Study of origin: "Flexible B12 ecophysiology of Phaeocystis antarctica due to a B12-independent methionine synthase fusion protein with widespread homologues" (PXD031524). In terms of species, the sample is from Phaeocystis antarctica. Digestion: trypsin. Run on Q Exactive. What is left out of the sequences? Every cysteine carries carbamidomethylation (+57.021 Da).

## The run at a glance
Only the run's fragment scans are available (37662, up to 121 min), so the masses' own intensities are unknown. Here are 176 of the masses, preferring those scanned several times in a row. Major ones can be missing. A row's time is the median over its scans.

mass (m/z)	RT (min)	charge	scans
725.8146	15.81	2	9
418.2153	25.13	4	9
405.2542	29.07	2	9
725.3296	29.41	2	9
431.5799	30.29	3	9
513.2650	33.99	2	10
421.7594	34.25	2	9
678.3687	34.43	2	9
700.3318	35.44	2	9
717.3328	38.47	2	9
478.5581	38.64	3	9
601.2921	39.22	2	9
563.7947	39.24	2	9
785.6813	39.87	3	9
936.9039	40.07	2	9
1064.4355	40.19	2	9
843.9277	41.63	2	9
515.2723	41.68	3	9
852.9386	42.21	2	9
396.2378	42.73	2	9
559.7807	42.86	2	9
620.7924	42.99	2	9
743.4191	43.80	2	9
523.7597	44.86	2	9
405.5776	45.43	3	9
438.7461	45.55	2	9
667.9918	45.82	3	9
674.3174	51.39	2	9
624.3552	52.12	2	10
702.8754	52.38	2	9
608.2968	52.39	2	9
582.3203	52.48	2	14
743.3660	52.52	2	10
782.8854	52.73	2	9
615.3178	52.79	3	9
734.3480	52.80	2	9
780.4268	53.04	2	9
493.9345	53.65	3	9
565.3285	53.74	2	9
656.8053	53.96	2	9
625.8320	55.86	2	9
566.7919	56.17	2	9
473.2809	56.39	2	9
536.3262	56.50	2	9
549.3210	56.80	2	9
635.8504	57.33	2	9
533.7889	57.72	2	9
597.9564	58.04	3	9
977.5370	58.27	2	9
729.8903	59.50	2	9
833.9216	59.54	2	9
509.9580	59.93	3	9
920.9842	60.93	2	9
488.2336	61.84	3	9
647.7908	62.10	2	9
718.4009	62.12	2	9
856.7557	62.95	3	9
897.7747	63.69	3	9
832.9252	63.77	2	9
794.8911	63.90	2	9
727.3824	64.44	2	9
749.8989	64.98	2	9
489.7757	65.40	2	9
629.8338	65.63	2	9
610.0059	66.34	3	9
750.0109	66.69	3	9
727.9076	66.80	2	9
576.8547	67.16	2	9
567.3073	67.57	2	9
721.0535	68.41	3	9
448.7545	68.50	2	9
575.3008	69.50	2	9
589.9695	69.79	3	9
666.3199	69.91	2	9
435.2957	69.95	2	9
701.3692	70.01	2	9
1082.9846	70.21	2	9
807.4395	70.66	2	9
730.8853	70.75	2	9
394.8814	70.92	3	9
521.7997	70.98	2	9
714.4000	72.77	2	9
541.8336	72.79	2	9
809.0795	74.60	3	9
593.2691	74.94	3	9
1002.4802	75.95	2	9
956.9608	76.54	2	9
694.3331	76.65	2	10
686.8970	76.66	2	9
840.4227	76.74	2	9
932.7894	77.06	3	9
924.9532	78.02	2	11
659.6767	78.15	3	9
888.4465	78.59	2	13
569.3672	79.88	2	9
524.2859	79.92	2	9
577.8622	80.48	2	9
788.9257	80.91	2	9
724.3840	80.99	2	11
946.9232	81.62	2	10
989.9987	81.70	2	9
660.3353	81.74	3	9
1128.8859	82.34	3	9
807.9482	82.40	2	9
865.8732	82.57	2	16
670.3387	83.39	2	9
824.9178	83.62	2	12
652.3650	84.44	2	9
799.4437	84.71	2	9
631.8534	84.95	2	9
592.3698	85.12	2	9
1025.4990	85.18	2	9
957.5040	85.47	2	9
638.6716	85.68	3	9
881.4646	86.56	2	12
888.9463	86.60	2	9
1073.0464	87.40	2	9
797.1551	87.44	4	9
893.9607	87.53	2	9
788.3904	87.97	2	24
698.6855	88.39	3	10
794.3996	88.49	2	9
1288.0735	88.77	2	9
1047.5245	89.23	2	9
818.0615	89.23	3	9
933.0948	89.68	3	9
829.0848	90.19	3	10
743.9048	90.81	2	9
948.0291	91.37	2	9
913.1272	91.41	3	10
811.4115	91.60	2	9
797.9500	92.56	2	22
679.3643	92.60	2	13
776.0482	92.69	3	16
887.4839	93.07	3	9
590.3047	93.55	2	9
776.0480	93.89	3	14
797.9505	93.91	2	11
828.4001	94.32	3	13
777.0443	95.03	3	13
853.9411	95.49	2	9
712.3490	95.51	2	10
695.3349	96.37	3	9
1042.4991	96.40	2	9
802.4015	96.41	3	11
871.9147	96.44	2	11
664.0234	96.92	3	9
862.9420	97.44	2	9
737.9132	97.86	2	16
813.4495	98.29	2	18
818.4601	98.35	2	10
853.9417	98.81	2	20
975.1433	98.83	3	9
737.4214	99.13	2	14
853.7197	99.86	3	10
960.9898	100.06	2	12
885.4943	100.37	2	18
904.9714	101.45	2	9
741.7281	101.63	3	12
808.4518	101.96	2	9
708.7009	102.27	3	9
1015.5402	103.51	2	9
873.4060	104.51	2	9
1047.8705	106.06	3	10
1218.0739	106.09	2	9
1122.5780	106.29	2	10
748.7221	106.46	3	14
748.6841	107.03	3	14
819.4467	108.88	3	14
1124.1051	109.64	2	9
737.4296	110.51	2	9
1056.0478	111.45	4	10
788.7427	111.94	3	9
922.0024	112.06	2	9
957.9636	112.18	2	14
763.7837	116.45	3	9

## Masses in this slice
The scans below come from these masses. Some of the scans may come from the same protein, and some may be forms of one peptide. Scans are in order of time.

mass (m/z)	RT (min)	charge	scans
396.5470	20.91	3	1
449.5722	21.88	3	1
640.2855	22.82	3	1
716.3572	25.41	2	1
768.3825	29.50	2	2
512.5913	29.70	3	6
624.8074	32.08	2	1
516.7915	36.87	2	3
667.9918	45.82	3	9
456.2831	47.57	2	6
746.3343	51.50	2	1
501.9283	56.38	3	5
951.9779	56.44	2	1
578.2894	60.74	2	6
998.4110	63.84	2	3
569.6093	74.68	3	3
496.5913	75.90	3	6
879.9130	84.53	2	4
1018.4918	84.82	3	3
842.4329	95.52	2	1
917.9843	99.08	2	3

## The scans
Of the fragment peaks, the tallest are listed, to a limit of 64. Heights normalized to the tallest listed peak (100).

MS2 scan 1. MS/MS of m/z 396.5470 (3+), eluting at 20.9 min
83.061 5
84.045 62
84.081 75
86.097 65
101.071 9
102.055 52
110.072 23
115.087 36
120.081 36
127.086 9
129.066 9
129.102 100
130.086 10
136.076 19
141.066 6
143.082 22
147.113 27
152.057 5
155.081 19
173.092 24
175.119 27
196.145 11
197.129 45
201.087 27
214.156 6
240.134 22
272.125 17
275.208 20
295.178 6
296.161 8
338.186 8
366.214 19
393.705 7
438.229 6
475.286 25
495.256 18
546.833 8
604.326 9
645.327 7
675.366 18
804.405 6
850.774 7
Possible identities:
* QLAAEAEAEKK 99%
Protein: AAA ATPase AAA+ lid domain-containing protein (PANT1444_LOCUS8167, A0A7S0EFT2)
Ions assigned: 84.045 (E-H2O immonium), 84.081 (K-NH3 immonium), 86.097 (L/I immonium), 101.071 (a1), 102.055 (E immonium), 129.102 (y1-H2O), 130.086 (y1-NH3), 147.113 (y1), 214.156 (a2), 272.125 (int(AAE)), 275.208 (y2), 295.178 (b3-H2O), 296.161 (b3-NH3), 338.186 (y6^2), 366.214 (b4-H2O), 393.705 (y7-H2O^2), 438.229 (y8^2), 475.286 (y4), 495.256 (b5-H2O), 604.326 (y5), 675.366 (y6), 804.405 (y7)

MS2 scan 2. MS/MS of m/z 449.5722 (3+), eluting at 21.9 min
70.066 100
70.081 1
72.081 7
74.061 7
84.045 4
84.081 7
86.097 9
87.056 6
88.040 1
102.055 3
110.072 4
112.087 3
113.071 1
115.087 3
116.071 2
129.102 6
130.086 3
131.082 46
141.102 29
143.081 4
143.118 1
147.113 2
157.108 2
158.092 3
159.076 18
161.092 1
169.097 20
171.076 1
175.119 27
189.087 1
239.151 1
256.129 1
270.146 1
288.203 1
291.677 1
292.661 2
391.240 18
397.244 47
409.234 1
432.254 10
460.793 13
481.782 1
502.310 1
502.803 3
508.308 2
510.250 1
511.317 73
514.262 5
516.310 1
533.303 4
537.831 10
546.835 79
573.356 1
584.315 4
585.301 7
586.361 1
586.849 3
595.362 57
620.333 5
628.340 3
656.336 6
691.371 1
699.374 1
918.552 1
Possible identities:
* VREEAAASTGSLR 90%
Protein: Uncharacterized protein (PANT1444_LOCUS16534, A0A7S0F2T6)
Ions assigned: 72.081 (V immonium), 74.061 (T immonium), 84.045 (E-H2O immonium), 86.097 (L/I immonium), 102.055 (E immonium), 112.087 (R-NH3 immonium), 157.108 (y1-H2O), 158.092 (y1-NH3), 175.119 (y1), 239.151 (b2-NH3), 288.203 (y2), 432.254 (y4), 514.262 (b4), 533.303 (y5), 585.301 (b5), 620.333 (y6), 628.340 (a6), 656.336 (b6), 691.371 (y7)

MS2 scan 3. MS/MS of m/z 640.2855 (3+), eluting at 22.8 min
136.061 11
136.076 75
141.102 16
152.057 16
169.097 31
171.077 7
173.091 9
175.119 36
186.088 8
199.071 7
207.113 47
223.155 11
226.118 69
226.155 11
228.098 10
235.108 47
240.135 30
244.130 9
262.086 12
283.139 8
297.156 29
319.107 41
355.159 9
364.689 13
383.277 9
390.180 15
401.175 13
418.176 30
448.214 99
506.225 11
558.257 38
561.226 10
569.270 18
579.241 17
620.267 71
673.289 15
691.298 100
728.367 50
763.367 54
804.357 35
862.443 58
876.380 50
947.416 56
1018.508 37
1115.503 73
Possible identities:
* YAAGSEPQPAAGQAGDGSER 90%
Protein: Uncharacterized protein (PANT1444_LOCUS541, A0A7S0DVW7)
Ions assigned: 136.076 (Y immonium), 141.102 (int(PA-CO)), 169.097 (int(PA)), 175.119 (y1), 186.088 (int(GQ)), 207.113 (a2), 226.118 (int(PQ)), 235.108 (b2), 240.135 (int(PAA)), 297.156 (int(QPA)), 355.159 (int(EPQ)), 401.175 (y8-H2O^2), 448.214 (y4), 558.257 (y12^2), 561.226 (b6-H2O), 579.241 (b6), 620.267 (y6), 673.289 (y7-H2O), 691.298 (y7), 804.357 (b8), 876.380 (y9), 947.416 (y10), 1115.503 (y12)

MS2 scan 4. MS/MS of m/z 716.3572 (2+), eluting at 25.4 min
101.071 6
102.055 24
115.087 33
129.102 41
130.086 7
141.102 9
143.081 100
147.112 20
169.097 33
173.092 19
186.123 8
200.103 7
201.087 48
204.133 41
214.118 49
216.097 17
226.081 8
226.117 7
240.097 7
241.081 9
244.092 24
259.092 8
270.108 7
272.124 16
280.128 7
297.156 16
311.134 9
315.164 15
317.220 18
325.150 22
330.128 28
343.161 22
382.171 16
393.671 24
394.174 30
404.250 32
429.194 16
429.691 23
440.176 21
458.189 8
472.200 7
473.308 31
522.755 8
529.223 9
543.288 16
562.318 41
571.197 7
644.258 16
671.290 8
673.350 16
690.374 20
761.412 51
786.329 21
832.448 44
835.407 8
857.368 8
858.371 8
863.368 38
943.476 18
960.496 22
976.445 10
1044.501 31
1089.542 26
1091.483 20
Possible identities:
* AAAEEQAAQSASLGK 99%
Protein: Uncharacterized protein (PANT1444_LOCUS16534, A0A7S0F2T6)
Ions assigned: 101.071 (Q immonium), 102.055 (E immonium), 115.087 (a2), 129.102 (y1-H2O), 130.086 (y1-NH3), 143.081 (b2), 147.112 (y1), 173.092 (int(AE-CO)), 186.123 (a3), 200.103 (int(QA)), 201.087 (int(AE)), 204.133 (y2), 214.118 (b3), 216.097 (int(QS)), 241.081 (int(EE-H2O)), 259.092 (int(EE)), 272.124 (int(AAE)), 315.164 (a4), 317.220 (y3), 325.150 (b4-H2O), 330.128 (int(AEE)), 343.161 (b4), 404.250 (y4), 458.189 (int(AEEQ)), 472.200 (b5), 562.318 (y6), 671.290 (b7), 673.350 (y7-NH3), 690.374 (y7), 761.412 (y8), 832.448 (y9), 943.476 (y10-NH3), 960.496 (y10), 1089.542 (y11)

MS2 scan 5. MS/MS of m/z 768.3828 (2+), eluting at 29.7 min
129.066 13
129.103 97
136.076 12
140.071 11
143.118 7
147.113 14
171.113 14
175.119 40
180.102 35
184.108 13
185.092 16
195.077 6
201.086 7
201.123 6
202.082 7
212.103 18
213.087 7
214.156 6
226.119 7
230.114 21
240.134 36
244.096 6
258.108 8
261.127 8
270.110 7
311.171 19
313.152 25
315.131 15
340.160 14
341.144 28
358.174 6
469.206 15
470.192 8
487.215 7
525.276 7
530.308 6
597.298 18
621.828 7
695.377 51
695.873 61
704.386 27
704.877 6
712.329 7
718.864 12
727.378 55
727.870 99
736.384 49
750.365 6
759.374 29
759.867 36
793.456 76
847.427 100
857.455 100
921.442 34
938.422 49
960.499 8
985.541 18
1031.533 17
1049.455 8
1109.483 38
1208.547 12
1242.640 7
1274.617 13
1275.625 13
Possible identities:
* QTGAEKPLM(ox)EIM(ox)R 90%
Protein: Uncharacterized protein (PANT1444_LOCUS8833, A0A7S0EL28)
Ions assigned: 175.119 (y1), 212.103 (b2-H2O), 213.087 (b2-NH3), 230.114 (b2), 258.108 (int(GAE)), 270.110 (b3-NH3), 340.160 (b4-H2O), 341.144 (b4-NH3), 358.174 (b4), 469.206 (b5-H2O), 470.192 (b5-NH3), 487.215 (b5), 525.276 (y8^2), 597.298 (b6-H2O), 736.384 (precursor-CH4SO^2), 759.374 (precursor-H2O^2), 759.867 (precursor-NH3^2), 857.455 (y7-CH4SO), 921.442 (y7), 1031.533 (y8-H2O)

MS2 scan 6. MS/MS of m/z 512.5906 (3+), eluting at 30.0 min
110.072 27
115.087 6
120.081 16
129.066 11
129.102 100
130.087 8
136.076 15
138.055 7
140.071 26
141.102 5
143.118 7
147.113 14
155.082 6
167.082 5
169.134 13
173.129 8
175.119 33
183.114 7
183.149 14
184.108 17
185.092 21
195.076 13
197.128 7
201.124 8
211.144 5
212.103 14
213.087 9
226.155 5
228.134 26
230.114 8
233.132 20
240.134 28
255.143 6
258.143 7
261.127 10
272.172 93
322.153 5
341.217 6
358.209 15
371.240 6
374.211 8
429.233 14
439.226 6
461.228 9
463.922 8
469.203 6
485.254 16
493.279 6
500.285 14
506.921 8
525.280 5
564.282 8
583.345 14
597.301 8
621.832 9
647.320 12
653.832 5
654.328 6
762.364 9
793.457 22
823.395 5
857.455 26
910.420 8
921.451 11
The same neutral mass as scan 5, in a different charge state and at about the same time. Shared peaks include scan 5's b2, y1, y7 and y8^2.
Possible identities:
* QTGAEKPLM(ox)EIM(ox)R 90%
Protein: Uncharacterized protein (PANT1444_LOCUS8833, A0A7S0EL28)
Ions assigned: 175.119 (y1), 212.103 (b2-H2O), 213.087 (b2-NH3), 230.114 (b2), 322.153 (y2), 371.240 (y3-CH4SO), 429.233 (y7-CH4SO^2), 461.228 (y7^2), 469.203 (b5-H2O), 493.279 (y8-CH4SO^2), 500.285 (y4-CH4SO), 506.921 (precursor-NH3^3), 525.280 (y8^2), 564.282 (y4), 597.301 (b6-H2O), 621.832 (y11-CH4SO^2), 647.320 (y5-CH4SO), 653.832 (y11^2), 654.328 (y11^2+i), 857.455 (y7-CH4SO), 921.451 (y7)

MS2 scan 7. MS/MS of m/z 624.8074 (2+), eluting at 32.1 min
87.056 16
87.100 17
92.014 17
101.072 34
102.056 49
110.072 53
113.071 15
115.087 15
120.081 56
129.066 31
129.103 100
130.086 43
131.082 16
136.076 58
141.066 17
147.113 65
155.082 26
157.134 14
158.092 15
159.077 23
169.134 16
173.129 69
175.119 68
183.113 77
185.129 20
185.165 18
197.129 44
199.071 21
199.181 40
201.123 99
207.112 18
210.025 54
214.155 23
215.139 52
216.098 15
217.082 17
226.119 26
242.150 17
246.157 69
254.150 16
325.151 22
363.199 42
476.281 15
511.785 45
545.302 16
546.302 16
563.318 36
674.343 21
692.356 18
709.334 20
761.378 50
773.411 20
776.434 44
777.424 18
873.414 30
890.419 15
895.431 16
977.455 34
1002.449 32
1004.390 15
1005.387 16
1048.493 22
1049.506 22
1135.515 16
Possible identities:
* LSASESELADAR 99%
Protein: Uncharacterized protein (PANT1444_LOCUS9835, A0A7S0HKG7)
Ions assigned: 102.056 (E immonium), 158.092 (y1-NH3), 173.129 (a2), 175.119 (y1), 183.113 (b2-H2O), 201.123 (b2), 246.157 (y2), 254.150 (b3-H2O), 545.302 (y5), 674.343 (y6), 761.378 (y7), 890.419 (y8), 977.455 (y9), 1048.493 (y10), 1135.515 (y11)

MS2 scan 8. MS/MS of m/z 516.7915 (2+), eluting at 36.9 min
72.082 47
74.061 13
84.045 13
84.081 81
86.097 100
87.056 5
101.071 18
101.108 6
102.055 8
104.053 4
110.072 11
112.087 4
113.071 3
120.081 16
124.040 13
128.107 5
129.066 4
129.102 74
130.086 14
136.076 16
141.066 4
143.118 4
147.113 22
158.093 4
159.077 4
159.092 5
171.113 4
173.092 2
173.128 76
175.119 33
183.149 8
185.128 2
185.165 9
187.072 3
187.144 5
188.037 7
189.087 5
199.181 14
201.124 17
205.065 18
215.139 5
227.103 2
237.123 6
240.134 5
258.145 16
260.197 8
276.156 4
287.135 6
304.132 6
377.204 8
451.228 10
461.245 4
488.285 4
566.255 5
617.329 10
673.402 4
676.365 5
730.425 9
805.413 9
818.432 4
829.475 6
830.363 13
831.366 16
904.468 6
Possible identities:
* KVEWLTEK 99%
Protein: RNA helicase (PANT1444_LOCUS18692, A0A6T7TRS1)
Ions assigned: 72.082 (V immonium), 74.061 (T immonium), 84.045 (E-H2O immonium), 84.081 (K-NH3 immonium), 86.097 (L/I immonium), 101.108 (a1), 102.055 (E immonium), 129.102 (y1-H2O), 130.086 (y1-NH3), 147.113 (y1), 159.092 (W immonium), 258.145 (y2-H2O), 276.156 (y2), 377.204 (y3), 676.365 (y5), 805.413 (y6), 904.468 (y7)

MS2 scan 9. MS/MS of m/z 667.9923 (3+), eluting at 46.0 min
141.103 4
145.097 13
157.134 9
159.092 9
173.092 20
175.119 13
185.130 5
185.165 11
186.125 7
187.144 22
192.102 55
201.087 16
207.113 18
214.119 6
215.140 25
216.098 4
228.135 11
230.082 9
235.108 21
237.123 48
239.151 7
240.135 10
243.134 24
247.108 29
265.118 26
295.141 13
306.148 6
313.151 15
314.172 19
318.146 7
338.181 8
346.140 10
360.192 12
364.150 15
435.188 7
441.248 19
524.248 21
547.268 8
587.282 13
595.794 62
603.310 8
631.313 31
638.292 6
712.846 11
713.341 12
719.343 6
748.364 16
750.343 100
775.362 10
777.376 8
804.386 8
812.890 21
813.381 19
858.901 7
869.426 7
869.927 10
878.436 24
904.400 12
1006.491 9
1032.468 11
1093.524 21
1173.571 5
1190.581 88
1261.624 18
Possible identities:
* TALNVIDDKQEGDEELGR 90%
Protein: Aquaporin (PANT1444_LOCUS10337, A0A7S0EQ69)
Ions assigned: 145.097 (a2), 173.092 (b2), 175.119 (y1), 603.310 (y5), 638.292 (y11^2), 775.362 (y7), 858.901 (y15^2), 904.400 (y8), 1032.468 (y9)

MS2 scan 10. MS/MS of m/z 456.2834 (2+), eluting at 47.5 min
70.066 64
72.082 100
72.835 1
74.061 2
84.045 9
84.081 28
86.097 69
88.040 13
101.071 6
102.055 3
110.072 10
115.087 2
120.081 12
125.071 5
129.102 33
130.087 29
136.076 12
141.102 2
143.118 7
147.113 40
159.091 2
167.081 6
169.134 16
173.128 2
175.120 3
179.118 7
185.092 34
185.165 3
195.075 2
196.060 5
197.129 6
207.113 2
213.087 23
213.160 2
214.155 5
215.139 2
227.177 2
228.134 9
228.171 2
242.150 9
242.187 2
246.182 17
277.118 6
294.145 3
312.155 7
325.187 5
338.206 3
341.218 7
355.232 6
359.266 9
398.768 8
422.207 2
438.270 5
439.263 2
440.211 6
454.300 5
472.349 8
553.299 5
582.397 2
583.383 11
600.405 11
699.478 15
Possible identities:
* DPVQILVK 99%
Protein: RNA helicase (PANT1444_LOCUS18692, A0A6T7TRS1)
Ions assigned: 70.066 (P immonium), 72.082 (V immonium), 84.045 (Q-NH3 immonium), 84.081 (K-NH3 immonium), 86.097 (L/I immonium), 88.040 (a1), 101.071 (Q immonium), 129.102 (y1-H2O), 130.087 (y1-NH3), 147.113 (y1), 169.134 (int(PV-CO)), 185.092 (a2), 185.165 (int(LV-CO)), 195.075 (b2-H2O), 197.129 (int(PV)), 213.087 (b2), 213.160 (int(LV)), 214.155 (int(QI-CO)), 227.177 (int(IL)), 228.134 (int(VQ)), 228.171 (y2-H2O), 242.150 (int(QI)), 246.182 (y2), 294.145 (b3-H2O), 312.155 (b3), 325.187 (int(PVQ)), 341.218 (int(VQI)), 355.232 (int(QIL)), 359.266 (y3), 398.768 (y7^2), 422.207 (b4-H2O), 438.270 (int(PVQI)), 440.211 (b4), 454.300 (int(VQIL)), 472.349 (y4), 553.299 (b5), 583.383 (y5-NH3), 600.405 (y5), 699.478 (y6)

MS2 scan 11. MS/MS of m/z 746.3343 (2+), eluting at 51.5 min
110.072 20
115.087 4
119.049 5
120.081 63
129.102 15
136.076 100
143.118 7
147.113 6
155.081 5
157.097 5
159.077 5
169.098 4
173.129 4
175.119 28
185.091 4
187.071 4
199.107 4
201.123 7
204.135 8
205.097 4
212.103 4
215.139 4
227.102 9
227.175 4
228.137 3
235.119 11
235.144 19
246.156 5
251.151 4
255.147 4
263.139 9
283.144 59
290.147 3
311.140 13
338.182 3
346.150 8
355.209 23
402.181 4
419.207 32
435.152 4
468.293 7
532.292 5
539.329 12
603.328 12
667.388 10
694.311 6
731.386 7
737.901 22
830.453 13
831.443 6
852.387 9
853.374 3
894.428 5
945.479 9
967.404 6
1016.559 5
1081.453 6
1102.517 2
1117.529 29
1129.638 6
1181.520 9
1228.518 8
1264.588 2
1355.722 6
Possible identities:
* YFGDDYQALPM(ox)R 99%
Protein: UDP-galactopyranose mutase C-terminal domain-containing protein (PANT1444_LOCUS14182, A0A7S0EXE5)
Ions assigned: 120.081 (F immonium), 136.076 (Y immonium), 175.119 (y1), 205.097 (int(FG)), 283.144 (a2), 311.140 (b2), 355.209 (y3-CH4SO), 402.181 (y3-NH3), 419.207 (y3), 435.152 (int(FGDD)), 468.293 (y4-CH4SO), 532.292 (y4), 539.329 (y5-CH4SO), 603.328 (y5), 667.388 (y6-CH4SO), 731.386 (y6), 830.453 (y7-CH4SO), 945.479 (y8-CH4SO), 1117.529 (y10-CH4SO), 1181.520 (y10), 1264.588 (y11-CH4SO)
Likely interfering peptide: VYFNDGTGAFEDR (2+), giving 263.139 (b2), 290.147 (y2), 694.311 (y6), 852.387 (y8), 1081.453 (y10), 1228.518 (y11)

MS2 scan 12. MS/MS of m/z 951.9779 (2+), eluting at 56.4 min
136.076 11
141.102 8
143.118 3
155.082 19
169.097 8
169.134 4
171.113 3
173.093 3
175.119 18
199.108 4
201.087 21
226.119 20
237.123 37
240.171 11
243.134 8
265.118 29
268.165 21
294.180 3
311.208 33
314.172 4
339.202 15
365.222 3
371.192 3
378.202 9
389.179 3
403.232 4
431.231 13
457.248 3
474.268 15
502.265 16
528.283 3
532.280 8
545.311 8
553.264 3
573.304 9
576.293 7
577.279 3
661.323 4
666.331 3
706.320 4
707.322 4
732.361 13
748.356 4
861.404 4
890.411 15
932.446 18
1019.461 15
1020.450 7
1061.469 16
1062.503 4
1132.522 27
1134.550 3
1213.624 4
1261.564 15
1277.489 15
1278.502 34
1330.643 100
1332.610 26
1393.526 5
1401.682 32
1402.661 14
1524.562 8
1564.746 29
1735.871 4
Possible identities:
* APGIYAPTIEGQEQCIR 99%
Protein: Ketosynthase family 3 (KS3) domain-containing protein (PANT1444_LOCUS21602, A0A7S0I5Z8)
Ions assigned: 136.076 (Y immonium), 141.102 (a2), 143.118 (int(GI-CO)), 155.082 (int(PG)), 169.097 (b2), 171.113 (int(GI)), 175.119 (y1), 199.108 (int(PT)), 226.119 (b3), 243.134 (int(IE)), 268.165 (int(PGI)), 311.208 (a4), 339.202 (b4), 431.231 (int(PGIY)), 474.268 (a5), 502.265 (b5), 545.311 (a6), 573.304 (b6), 576.293 (y4), 890.411 (y7), 1019.461 (y8), 1330.643 (y11), 1401.682 (y12), 1564.746 (y13)

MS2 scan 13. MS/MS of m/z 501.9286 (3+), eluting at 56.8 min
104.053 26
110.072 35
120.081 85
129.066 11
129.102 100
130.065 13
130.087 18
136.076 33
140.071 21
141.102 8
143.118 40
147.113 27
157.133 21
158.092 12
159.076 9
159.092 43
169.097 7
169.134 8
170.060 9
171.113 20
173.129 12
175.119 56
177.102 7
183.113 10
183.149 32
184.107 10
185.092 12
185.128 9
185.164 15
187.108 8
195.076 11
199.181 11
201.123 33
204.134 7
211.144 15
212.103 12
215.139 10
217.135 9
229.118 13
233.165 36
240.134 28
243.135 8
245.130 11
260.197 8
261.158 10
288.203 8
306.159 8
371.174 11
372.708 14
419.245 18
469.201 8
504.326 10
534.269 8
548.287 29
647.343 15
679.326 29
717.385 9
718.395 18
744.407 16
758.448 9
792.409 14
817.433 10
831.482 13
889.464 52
Possible identities:
* QTGAEKPLMEIMR 99%
Protein: Uncharacterized protein (PANT1444_LOCUS8833, A0A7S0EL28)
Ions assigned: 104.053 (M immonium), 158.092 (y1-NH3), 175.119 (y1), 212.103 (b2-H2O), 306.159 (y2), 419.245 (y3), 469.201 (b5-H2O), 548.287 (y4), 679.326 (y5), 792.409 (y6), 889.464 (y7)

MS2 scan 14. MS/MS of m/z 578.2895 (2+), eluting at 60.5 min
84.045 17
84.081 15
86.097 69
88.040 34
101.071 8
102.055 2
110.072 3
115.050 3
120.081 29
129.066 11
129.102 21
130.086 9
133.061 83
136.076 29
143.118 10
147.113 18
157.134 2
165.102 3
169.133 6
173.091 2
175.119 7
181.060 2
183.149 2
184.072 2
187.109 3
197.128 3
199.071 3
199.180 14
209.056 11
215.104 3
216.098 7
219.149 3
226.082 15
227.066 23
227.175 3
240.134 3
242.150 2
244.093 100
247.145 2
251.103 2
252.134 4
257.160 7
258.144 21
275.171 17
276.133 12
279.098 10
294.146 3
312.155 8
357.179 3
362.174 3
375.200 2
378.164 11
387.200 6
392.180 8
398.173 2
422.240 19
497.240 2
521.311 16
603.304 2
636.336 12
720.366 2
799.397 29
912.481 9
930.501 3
Possible identities:
* DQIYDVFQK 99%
Protein: RNA helicase (PANT1444_LOCUS18692, A0A6T7TRS1)
Ions assigned: 84.045 (Q-NH3 immonium), 84.081 (K-NH3 immonium), 86.097 (L/I immonium), 88.040 (a1), 101.071 (Q immonium), 120.081 (F immonium), 129.102 (y1-H2O), 130.086 (y1-NH3), 136.076 (Y immonium), 147.113 (y1), 187.109 (int(DV-CO)), 215.104 (int(DV)), 216.098 (a2), 219.149 (int(VF-CO)), 226.082 (b2-H2O), 227.066 (b2-NH3), 242.150 (int(QI)), 244.093 (b2), 247.145 (int(VF)), 251.103 (int(YD-CO)), 257.160 (y2-H2O), 258.144 (y2-NH3), 275.171 (y2), 276.133 (int(FQ)), 279.098 (int(YD)), 357.179 (b3), 375.200 (int(VFQ)), 378.164 (int(YDV)), 392.180 (int(IYD)), 422.240 (y3), 521.311 (y4), 636.336 (y5), 799.397 (y6), 912.481 (y7)

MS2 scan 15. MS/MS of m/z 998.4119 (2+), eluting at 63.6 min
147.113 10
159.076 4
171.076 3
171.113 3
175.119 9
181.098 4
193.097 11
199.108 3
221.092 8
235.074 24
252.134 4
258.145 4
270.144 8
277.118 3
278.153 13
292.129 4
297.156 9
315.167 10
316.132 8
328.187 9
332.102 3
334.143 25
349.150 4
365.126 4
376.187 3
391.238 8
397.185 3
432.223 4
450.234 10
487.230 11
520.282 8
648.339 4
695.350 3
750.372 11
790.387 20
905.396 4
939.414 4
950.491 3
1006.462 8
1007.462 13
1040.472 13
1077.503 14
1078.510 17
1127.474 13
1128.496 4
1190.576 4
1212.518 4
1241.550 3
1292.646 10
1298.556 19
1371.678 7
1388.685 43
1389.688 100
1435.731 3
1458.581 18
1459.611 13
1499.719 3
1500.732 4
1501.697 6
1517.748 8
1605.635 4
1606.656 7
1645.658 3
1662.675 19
Possible identities:
* M(ox)SVGFCGNSTCMQEIMK 99%
Protein: Tubulin beta chain (PANT1444_LOCUS3371, A0A7S0E3J5)
Ions assigned: 147.113 (y1), 171.076 (b2-CH4SO), 235.074 (b2), 270.144 (b3-CH4SO), 278.153 (y2), 316.132 (b3-H2O), 332.102 (int(CGN)), 334.143 (b3), 365.126 (int(GFC)), 391.238 (y3), 520.282 (y4), 648.339 (y5), 939.414 (y7), 1040.472 (y8), 1127.474 (y9), 1241.550 (y10), 1298.556 (y11), 1458.581 (y12), 1605.635 (y13), 1645.658 (y14-NH3), 1662.675 (y14)

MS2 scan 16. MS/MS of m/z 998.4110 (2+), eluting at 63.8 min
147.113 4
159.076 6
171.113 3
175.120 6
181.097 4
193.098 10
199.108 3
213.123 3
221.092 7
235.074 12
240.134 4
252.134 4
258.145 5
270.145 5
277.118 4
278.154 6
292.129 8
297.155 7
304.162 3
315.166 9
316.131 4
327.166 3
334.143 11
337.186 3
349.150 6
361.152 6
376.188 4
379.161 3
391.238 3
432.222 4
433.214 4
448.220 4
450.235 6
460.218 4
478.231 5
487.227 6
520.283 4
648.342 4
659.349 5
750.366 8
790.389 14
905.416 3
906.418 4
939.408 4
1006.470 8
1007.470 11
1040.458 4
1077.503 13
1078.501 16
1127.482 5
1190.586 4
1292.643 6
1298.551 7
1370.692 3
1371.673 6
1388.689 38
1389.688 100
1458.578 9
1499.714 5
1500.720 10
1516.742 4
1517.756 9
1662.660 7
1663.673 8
The same precursor as scan 15 and at about the same time. Recurring here: scan 15's y4, y5, y7, y8, y9, y11, y12 and y14.
Possible identities:
* M(ox)SVGFCGNSTCMQEIMK 99%
Protein: Tubulin beta chain (PANT1444_LOCUS3371, A0A7S0E3J5)
Ions assigned: 147.113 (y1), 235.074 (b2), 270.145 (b3-CH4SO), 278.154 (y2), 316.131 (b3-H2O), 327.166 (b4-CH4SO), 334.143 (b3), 391.238 (y3), 520.283 (y4), 648.342 (y5), 939.408 (y7), 1040.458 (y8), 1127.482 (y9), 1298.551 (y11), 1458.578 (y12), 1662.660 (y14), 1663.673 (y14+i)

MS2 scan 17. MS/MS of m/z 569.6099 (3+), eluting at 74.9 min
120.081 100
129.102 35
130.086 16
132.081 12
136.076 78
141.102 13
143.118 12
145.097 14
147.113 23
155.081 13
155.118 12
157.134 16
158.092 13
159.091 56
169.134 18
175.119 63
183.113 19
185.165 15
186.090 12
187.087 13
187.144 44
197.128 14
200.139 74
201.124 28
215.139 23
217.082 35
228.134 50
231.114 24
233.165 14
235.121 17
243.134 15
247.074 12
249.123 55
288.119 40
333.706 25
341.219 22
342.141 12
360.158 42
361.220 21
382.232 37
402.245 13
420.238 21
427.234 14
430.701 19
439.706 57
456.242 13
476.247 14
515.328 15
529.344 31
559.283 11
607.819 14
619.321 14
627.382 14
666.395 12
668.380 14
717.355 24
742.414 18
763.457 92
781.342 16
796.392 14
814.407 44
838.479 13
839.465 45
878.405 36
Possible identities:
* NILMDLEPGTM(ox)DSVR 99%
Protein: Tubulin beta chain (PANT1444_LOCUS3371, A0A7S0E3J5)
Ions assigned: 158.092 (y1-NH3), 175.119 (y1), 200.139 (a2), 228.134 (b2), 341.219 (b3), 360.158 (int(LMD)), 361.220 (y3), 430.701 (y8-H2O^2), 439.706 (y8^2), 476.247 (y4), 559.283 (y5-CH4SO), 717.355 (y7-CH4SO), 814.407 (y8-CH4SO), 878.405 (y8)

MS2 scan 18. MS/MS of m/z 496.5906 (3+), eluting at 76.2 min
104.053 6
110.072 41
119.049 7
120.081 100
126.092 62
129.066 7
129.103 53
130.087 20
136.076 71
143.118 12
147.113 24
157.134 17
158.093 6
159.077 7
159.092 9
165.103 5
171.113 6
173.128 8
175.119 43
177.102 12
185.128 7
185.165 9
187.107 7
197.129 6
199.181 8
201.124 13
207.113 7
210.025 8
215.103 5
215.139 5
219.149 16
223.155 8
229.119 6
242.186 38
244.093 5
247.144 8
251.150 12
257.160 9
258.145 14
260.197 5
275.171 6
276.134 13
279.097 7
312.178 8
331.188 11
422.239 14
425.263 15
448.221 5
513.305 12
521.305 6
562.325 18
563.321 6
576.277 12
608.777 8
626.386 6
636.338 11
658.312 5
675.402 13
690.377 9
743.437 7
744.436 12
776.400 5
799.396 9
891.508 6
Relative to scan 14, this peptide measures about 332.19 Da heavier. Shared peaks include scan 14's y1, y2, y3, y4, y5 and y6. Moved by the same mass: that scan's b2 to 576.277 (b5 here).
Possible identities:
* GFKDQIYDVFQK 99%
Protein: RNA helicase (PANT1444_LOCUS18692, A0A6T7TRS1)
Ions assigned: 120.081 (F immonium), 129.103 (y1-H2O), 130.087 (y1-NH3), 136.076 (Y immonium), 147.113 (y1), 158.093 (b3-H2O^2), 177.102 (a2), 257.160 (y2-H2O), 258.145 (y2-NH3), 275.171 (y2), 422.239 (y3), 448.221 (b4), 521.305 (y4), 576.277 (b5), 636.338 (y5), 799.396 (y6)

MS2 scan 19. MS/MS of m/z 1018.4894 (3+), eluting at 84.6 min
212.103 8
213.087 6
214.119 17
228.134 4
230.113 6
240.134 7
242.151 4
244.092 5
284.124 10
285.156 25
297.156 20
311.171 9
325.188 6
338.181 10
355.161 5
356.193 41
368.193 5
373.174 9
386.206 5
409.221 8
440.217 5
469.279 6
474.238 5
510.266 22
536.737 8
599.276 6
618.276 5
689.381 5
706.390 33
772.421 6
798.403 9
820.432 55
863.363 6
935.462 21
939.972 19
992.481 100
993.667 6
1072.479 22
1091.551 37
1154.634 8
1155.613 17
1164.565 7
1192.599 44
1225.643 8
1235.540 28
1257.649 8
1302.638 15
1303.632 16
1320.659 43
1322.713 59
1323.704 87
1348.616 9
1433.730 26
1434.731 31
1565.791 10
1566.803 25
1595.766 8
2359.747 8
Possible identities:
* N(deam)GISPAQNM(ox)AAYLGGSAIQTVGDNPVTAYR 50%
* NGISPAQN(deam)M(ox)AAYLGGSAIQTVGDNPVTAYR 20%
* NGISPAQ(deam)NM(ox)AAYLGGSAIQTVGDNPVTAYR 15%
Protein: Uncharacterized protein (PANT1444_LOCUS8833, A0A7S0EL28)
Ions assigned under the best match: 212.103 (int(NP)), 228.134 (int(LGG)), 230.113 (int(QT)), 242.151 (int(IQ)), 297.156 (int(PAQ)), 311.171 (int(NPV)), 338.181 (y2), 355.161 (b4-H2O), 373.174 (b4), 386.206 (int(QTVG)), 409.221 (y3), 510.266 (y4), 706.390 (y6), 820.432 (y7), 935.462 (y8), 992.481 (y9), 1072.479 (b11), 1091.551 (y10), 1192.599 (y11), 1235.540 (b12), 1302.638 (y12-H2O), 1303.632 (y12-NH3), 1320.659 (y12), 1348.616 (b13), 1433.730 (y13), 1434.731 (y13+i)

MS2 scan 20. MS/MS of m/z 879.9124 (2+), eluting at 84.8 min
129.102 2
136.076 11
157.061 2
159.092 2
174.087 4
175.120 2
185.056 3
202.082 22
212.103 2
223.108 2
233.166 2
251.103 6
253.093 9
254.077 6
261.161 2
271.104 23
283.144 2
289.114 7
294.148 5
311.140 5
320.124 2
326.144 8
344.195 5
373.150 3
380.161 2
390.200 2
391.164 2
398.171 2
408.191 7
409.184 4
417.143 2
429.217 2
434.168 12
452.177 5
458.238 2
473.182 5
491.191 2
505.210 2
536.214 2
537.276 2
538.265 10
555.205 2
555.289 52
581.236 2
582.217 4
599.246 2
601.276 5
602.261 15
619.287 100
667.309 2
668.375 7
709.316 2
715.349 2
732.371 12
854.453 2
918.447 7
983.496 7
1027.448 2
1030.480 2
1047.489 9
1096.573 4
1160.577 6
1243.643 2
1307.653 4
Possible identities:
* NSSYFIEWIPNNM(ox)K 99%
Protein: Tubulin beta chain (PANT1444_LOCUS3371, A0A7S0E3J5)
Ions assigned: 129.102 (y1-H2O), 136.076 (Y immonium), 159.092 (W immonium), 174.087 (a2), 185.056 (b2-NH3), 202.082 (b2), 212.103 (int(PN)), 223.108 (int(SY-CO)), 233.166 (int(FI-CO)), 251.103 (int(SY)), 261.161 (int(FI)), 271.104 (b3-H2O), 283.144 (int(YF-CO)), 289.114 (b3), 294.148 (y2), 311.140 (int(YF)), 326.144 (int(PNN)), 344.195 (y3-CH4SO), 380.161 (int(SYF-H2O)), 390.200 (int(FIE)), 391.164 (y3-NH3), 398.171 (int(SYF)), 408.191 (y3), 434.168 (b4-H2O), 452.177 (b4), 458.238 (y4-CH4SO), 473.182 (int(PNNM(ox))), 505.210 (y4-NH3), 555.289 (y5-CH4SO), 581.236 (b5-H2O), 582.217 (b5-NH3), 599.246 (b5), 602.261 (y5-NH3), 619.287 (y5), 668.375 (y6-CH4SO), 715.349 (y6-NH3), 732.371 (y6), 854.453 (y7-CH4SO), 918.447 (y7), 983.496 (y8-CH4SO), 1027.448 (b8), 1047.489 (y8), 1096.573 (y9-CH4SO), 1160.577 (y9), 1243.643 (y10-CH4SO), 1307.653 (y10)

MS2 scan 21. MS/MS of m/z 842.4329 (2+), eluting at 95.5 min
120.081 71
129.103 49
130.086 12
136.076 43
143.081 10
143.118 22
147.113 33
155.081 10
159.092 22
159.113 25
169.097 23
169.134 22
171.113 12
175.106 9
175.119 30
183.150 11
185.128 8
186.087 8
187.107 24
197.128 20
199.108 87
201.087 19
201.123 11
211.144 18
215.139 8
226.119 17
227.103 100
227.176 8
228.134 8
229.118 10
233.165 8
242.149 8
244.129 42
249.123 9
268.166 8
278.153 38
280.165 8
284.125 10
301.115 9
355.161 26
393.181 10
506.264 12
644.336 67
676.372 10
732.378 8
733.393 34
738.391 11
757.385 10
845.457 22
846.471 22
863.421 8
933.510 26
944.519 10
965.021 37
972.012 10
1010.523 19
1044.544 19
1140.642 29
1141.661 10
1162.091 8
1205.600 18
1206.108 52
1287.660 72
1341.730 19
Possible identities:
* GLPEPEQSLGGLLDMK 99%
Protein: AAA ATPase AAA+ lid domain-containing protein (PANT1444_LOCUS8167, A0A7S0EFT2)
Ions assigned: 129.103 (y1-H2O), 130.086 (y1-NH3), 143.118 (a2), 147.113 (y1), 171.113 (b2), 228.134 (int(LGG)), 268.166 (b3), 278.153 (y2), 355.161 (int(PEQ)), 393.181 (y3), 506.264 (y4), 644.336 (y12^2), 676.372 (y6), 733.393 (y7), 757.385 (y14^2), 846.471 (y8), 933.510 (y9), 1044.544 (y10-NH3), 1287.660 (y12)

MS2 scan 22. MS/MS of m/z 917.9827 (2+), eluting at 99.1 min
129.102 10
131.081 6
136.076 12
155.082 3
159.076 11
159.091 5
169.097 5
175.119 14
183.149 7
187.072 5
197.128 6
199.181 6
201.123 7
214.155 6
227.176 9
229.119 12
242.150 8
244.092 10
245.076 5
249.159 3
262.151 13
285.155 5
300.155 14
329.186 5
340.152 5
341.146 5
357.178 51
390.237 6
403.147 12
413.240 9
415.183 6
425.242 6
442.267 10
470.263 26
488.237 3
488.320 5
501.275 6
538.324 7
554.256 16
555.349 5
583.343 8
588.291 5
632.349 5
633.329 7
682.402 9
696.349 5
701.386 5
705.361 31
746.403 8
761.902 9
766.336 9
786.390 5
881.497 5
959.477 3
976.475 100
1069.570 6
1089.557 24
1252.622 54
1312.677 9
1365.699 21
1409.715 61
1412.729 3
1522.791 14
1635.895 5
Possible identities:
* LDQLIYIPLPDYESR 99%
Protein: AAA ATPase AAA+ lid domain-containing protein (PANT1444_LOCUS8167, A0A7S0EFT2)
Ions assigned: 136.076 (Y immonium), 175.119 (y1), 199.181 (int(LI-CO)), 201.123 (a2), 214.155 (int(QL-CO)), 227.176 (int(LI)), 229.119 (b2), 242.150 (int(QL)), 244.092 (int(DQ)), 262.151 (y2), 329.186 (a3), 340.152 (b3-NH3), 357.178 (b3), 390.237 (int(LIY)), 442.267 (a4), 470.263 (b4), 554.256 (y4), 555.349 (a5), 583.343 (b5), 746.403 (b6), 766.336 (y6), 976.475 (y8), 1089.557 (y9), 1252.622 (y10), 1365.699 (y11)

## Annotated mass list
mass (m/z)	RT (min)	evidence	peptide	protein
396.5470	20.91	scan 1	QLAAEAEAEKK	AAA ATPase AAA+ lid domain-containing protein (A0A7S0EFT2)
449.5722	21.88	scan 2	VREEAAASTGSLR	Uncharacterized protein (A0A7S0F2T6)
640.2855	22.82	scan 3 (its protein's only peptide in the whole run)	YAAGSEPQPAAGQAGDGSER	Uncharacterized protein (A0A7S0DVW7) (rests on one peptide)
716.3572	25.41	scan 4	AAAEEQAAQSASLGK	Uncharacterized protein (A0A7S0F2T6)
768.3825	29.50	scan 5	QTGAEKPLM(ox)EIM(ox)R	Uncharacterized protein (A0A7S0EL28)
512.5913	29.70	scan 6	QTGAEKPLM(ox)EIM(ox)R	Uncharacterized protein (A0A7S0EL28)
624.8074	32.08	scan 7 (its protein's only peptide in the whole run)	LSASESELADAR	Uncharacterized protein (A0A7S0HKG7) (rests on one peptide)
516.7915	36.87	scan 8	KVEWLTEK	RNA helicase (A0A6T7TRS1)
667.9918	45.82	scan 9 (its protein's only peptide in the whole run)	TALNVIDDKQEGDEELGR	Aquaporin (A0A7S0EQ69) (rests on one peptide)
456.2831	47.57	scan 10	DPVQILVK	RNA helicase (A0A6T7TRS1)
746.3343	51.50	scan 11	YFGDDYQALPM(ox)R	UDP-galactopyranose mutase C-terminal domain-containing protein (A0A7S0EXE5)
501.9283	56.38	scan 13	QTGAEKPLMEIMR	Uncharacterized protein (A0A7S0EL28)
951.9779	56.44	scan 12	APGIYAPTIEGQEQCIR	Ketosynthase family 3 (KS3) domain-containing protein (A0A7S0I5Z8)
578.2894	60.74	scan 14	DQIYDVFQK	RNA helicase (A0A6T7TRS1)
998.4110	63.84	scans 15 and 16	M(ox)SVGFCGNSTCMQEIMK	Tubulin beta chain (A0A7S0E3J5)
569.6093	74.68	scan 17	NILMDLEPGTM(ox)DSVR	Tubulin beta chain (A0A7S0E3J5)
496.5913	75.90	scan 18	GFKDQIYDVFQK	RNA helicase (A0A6T7TRS1)
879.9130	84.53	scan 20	NSSYFIEWIPNNM(ox)K	Tubulin beta chain (A0A7S0E3J5)
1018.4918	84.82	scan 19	N(deam)GISPAQNM(ox)AAYLGGSAIQTVGDNPVTAYR (site uncertain)	Uncharacterized protein (A0A7S0EL28)
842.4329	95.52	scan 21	GLPEPEQSLGGLLDMK	AAA ATPase AAA+ lid domain-containing protein (A0A7S0EFT2)
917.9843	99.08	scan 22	LDQLIYIPLPDYESR	AAA ATPase AAA+ lid domain-containing protein (A0A7S0EFT2)

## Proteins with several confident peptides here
- Scans 1, 21 and 22: 3 peptides of AAA ATPase AAA+ lid domain-containing protein (PANT1444_LOCUS8167, A0A7S0EFT2). These scans cover residues 3-17 and 70-96 of its 166 residues.
- Scans 2 and 4: 2 peptides of Uncharacterized protein (PANT1444_LOCUS16534, A0A7S0F2T6). These scans cover residues 37-51 and 96-108 of its 273 residues.
- Scans 5, 6, 13 and 19: 2 peptides of Uncharacterized protein (PANT1444_LOCUS8833, A0A7S0EL28). These scans cover residues 30-59 and 163-175 of its 302 residues.
- Scans 8, 10, 14 and 18: 4 peptides of RNA helicase (PANT1444_LOCUS18692, A0A6T7TRS1). These scans cover residues 180-191, 219-226 and 273-280 of its 395 residues.
- Scans 15, 16, 17 and 20: 3 peptides of Tubulin beta chain (PANT1444_LOCUS3371, A0A7S0E3J5). These scans cover residues 63-77, 337-350 and 363-379 of its 444 residues.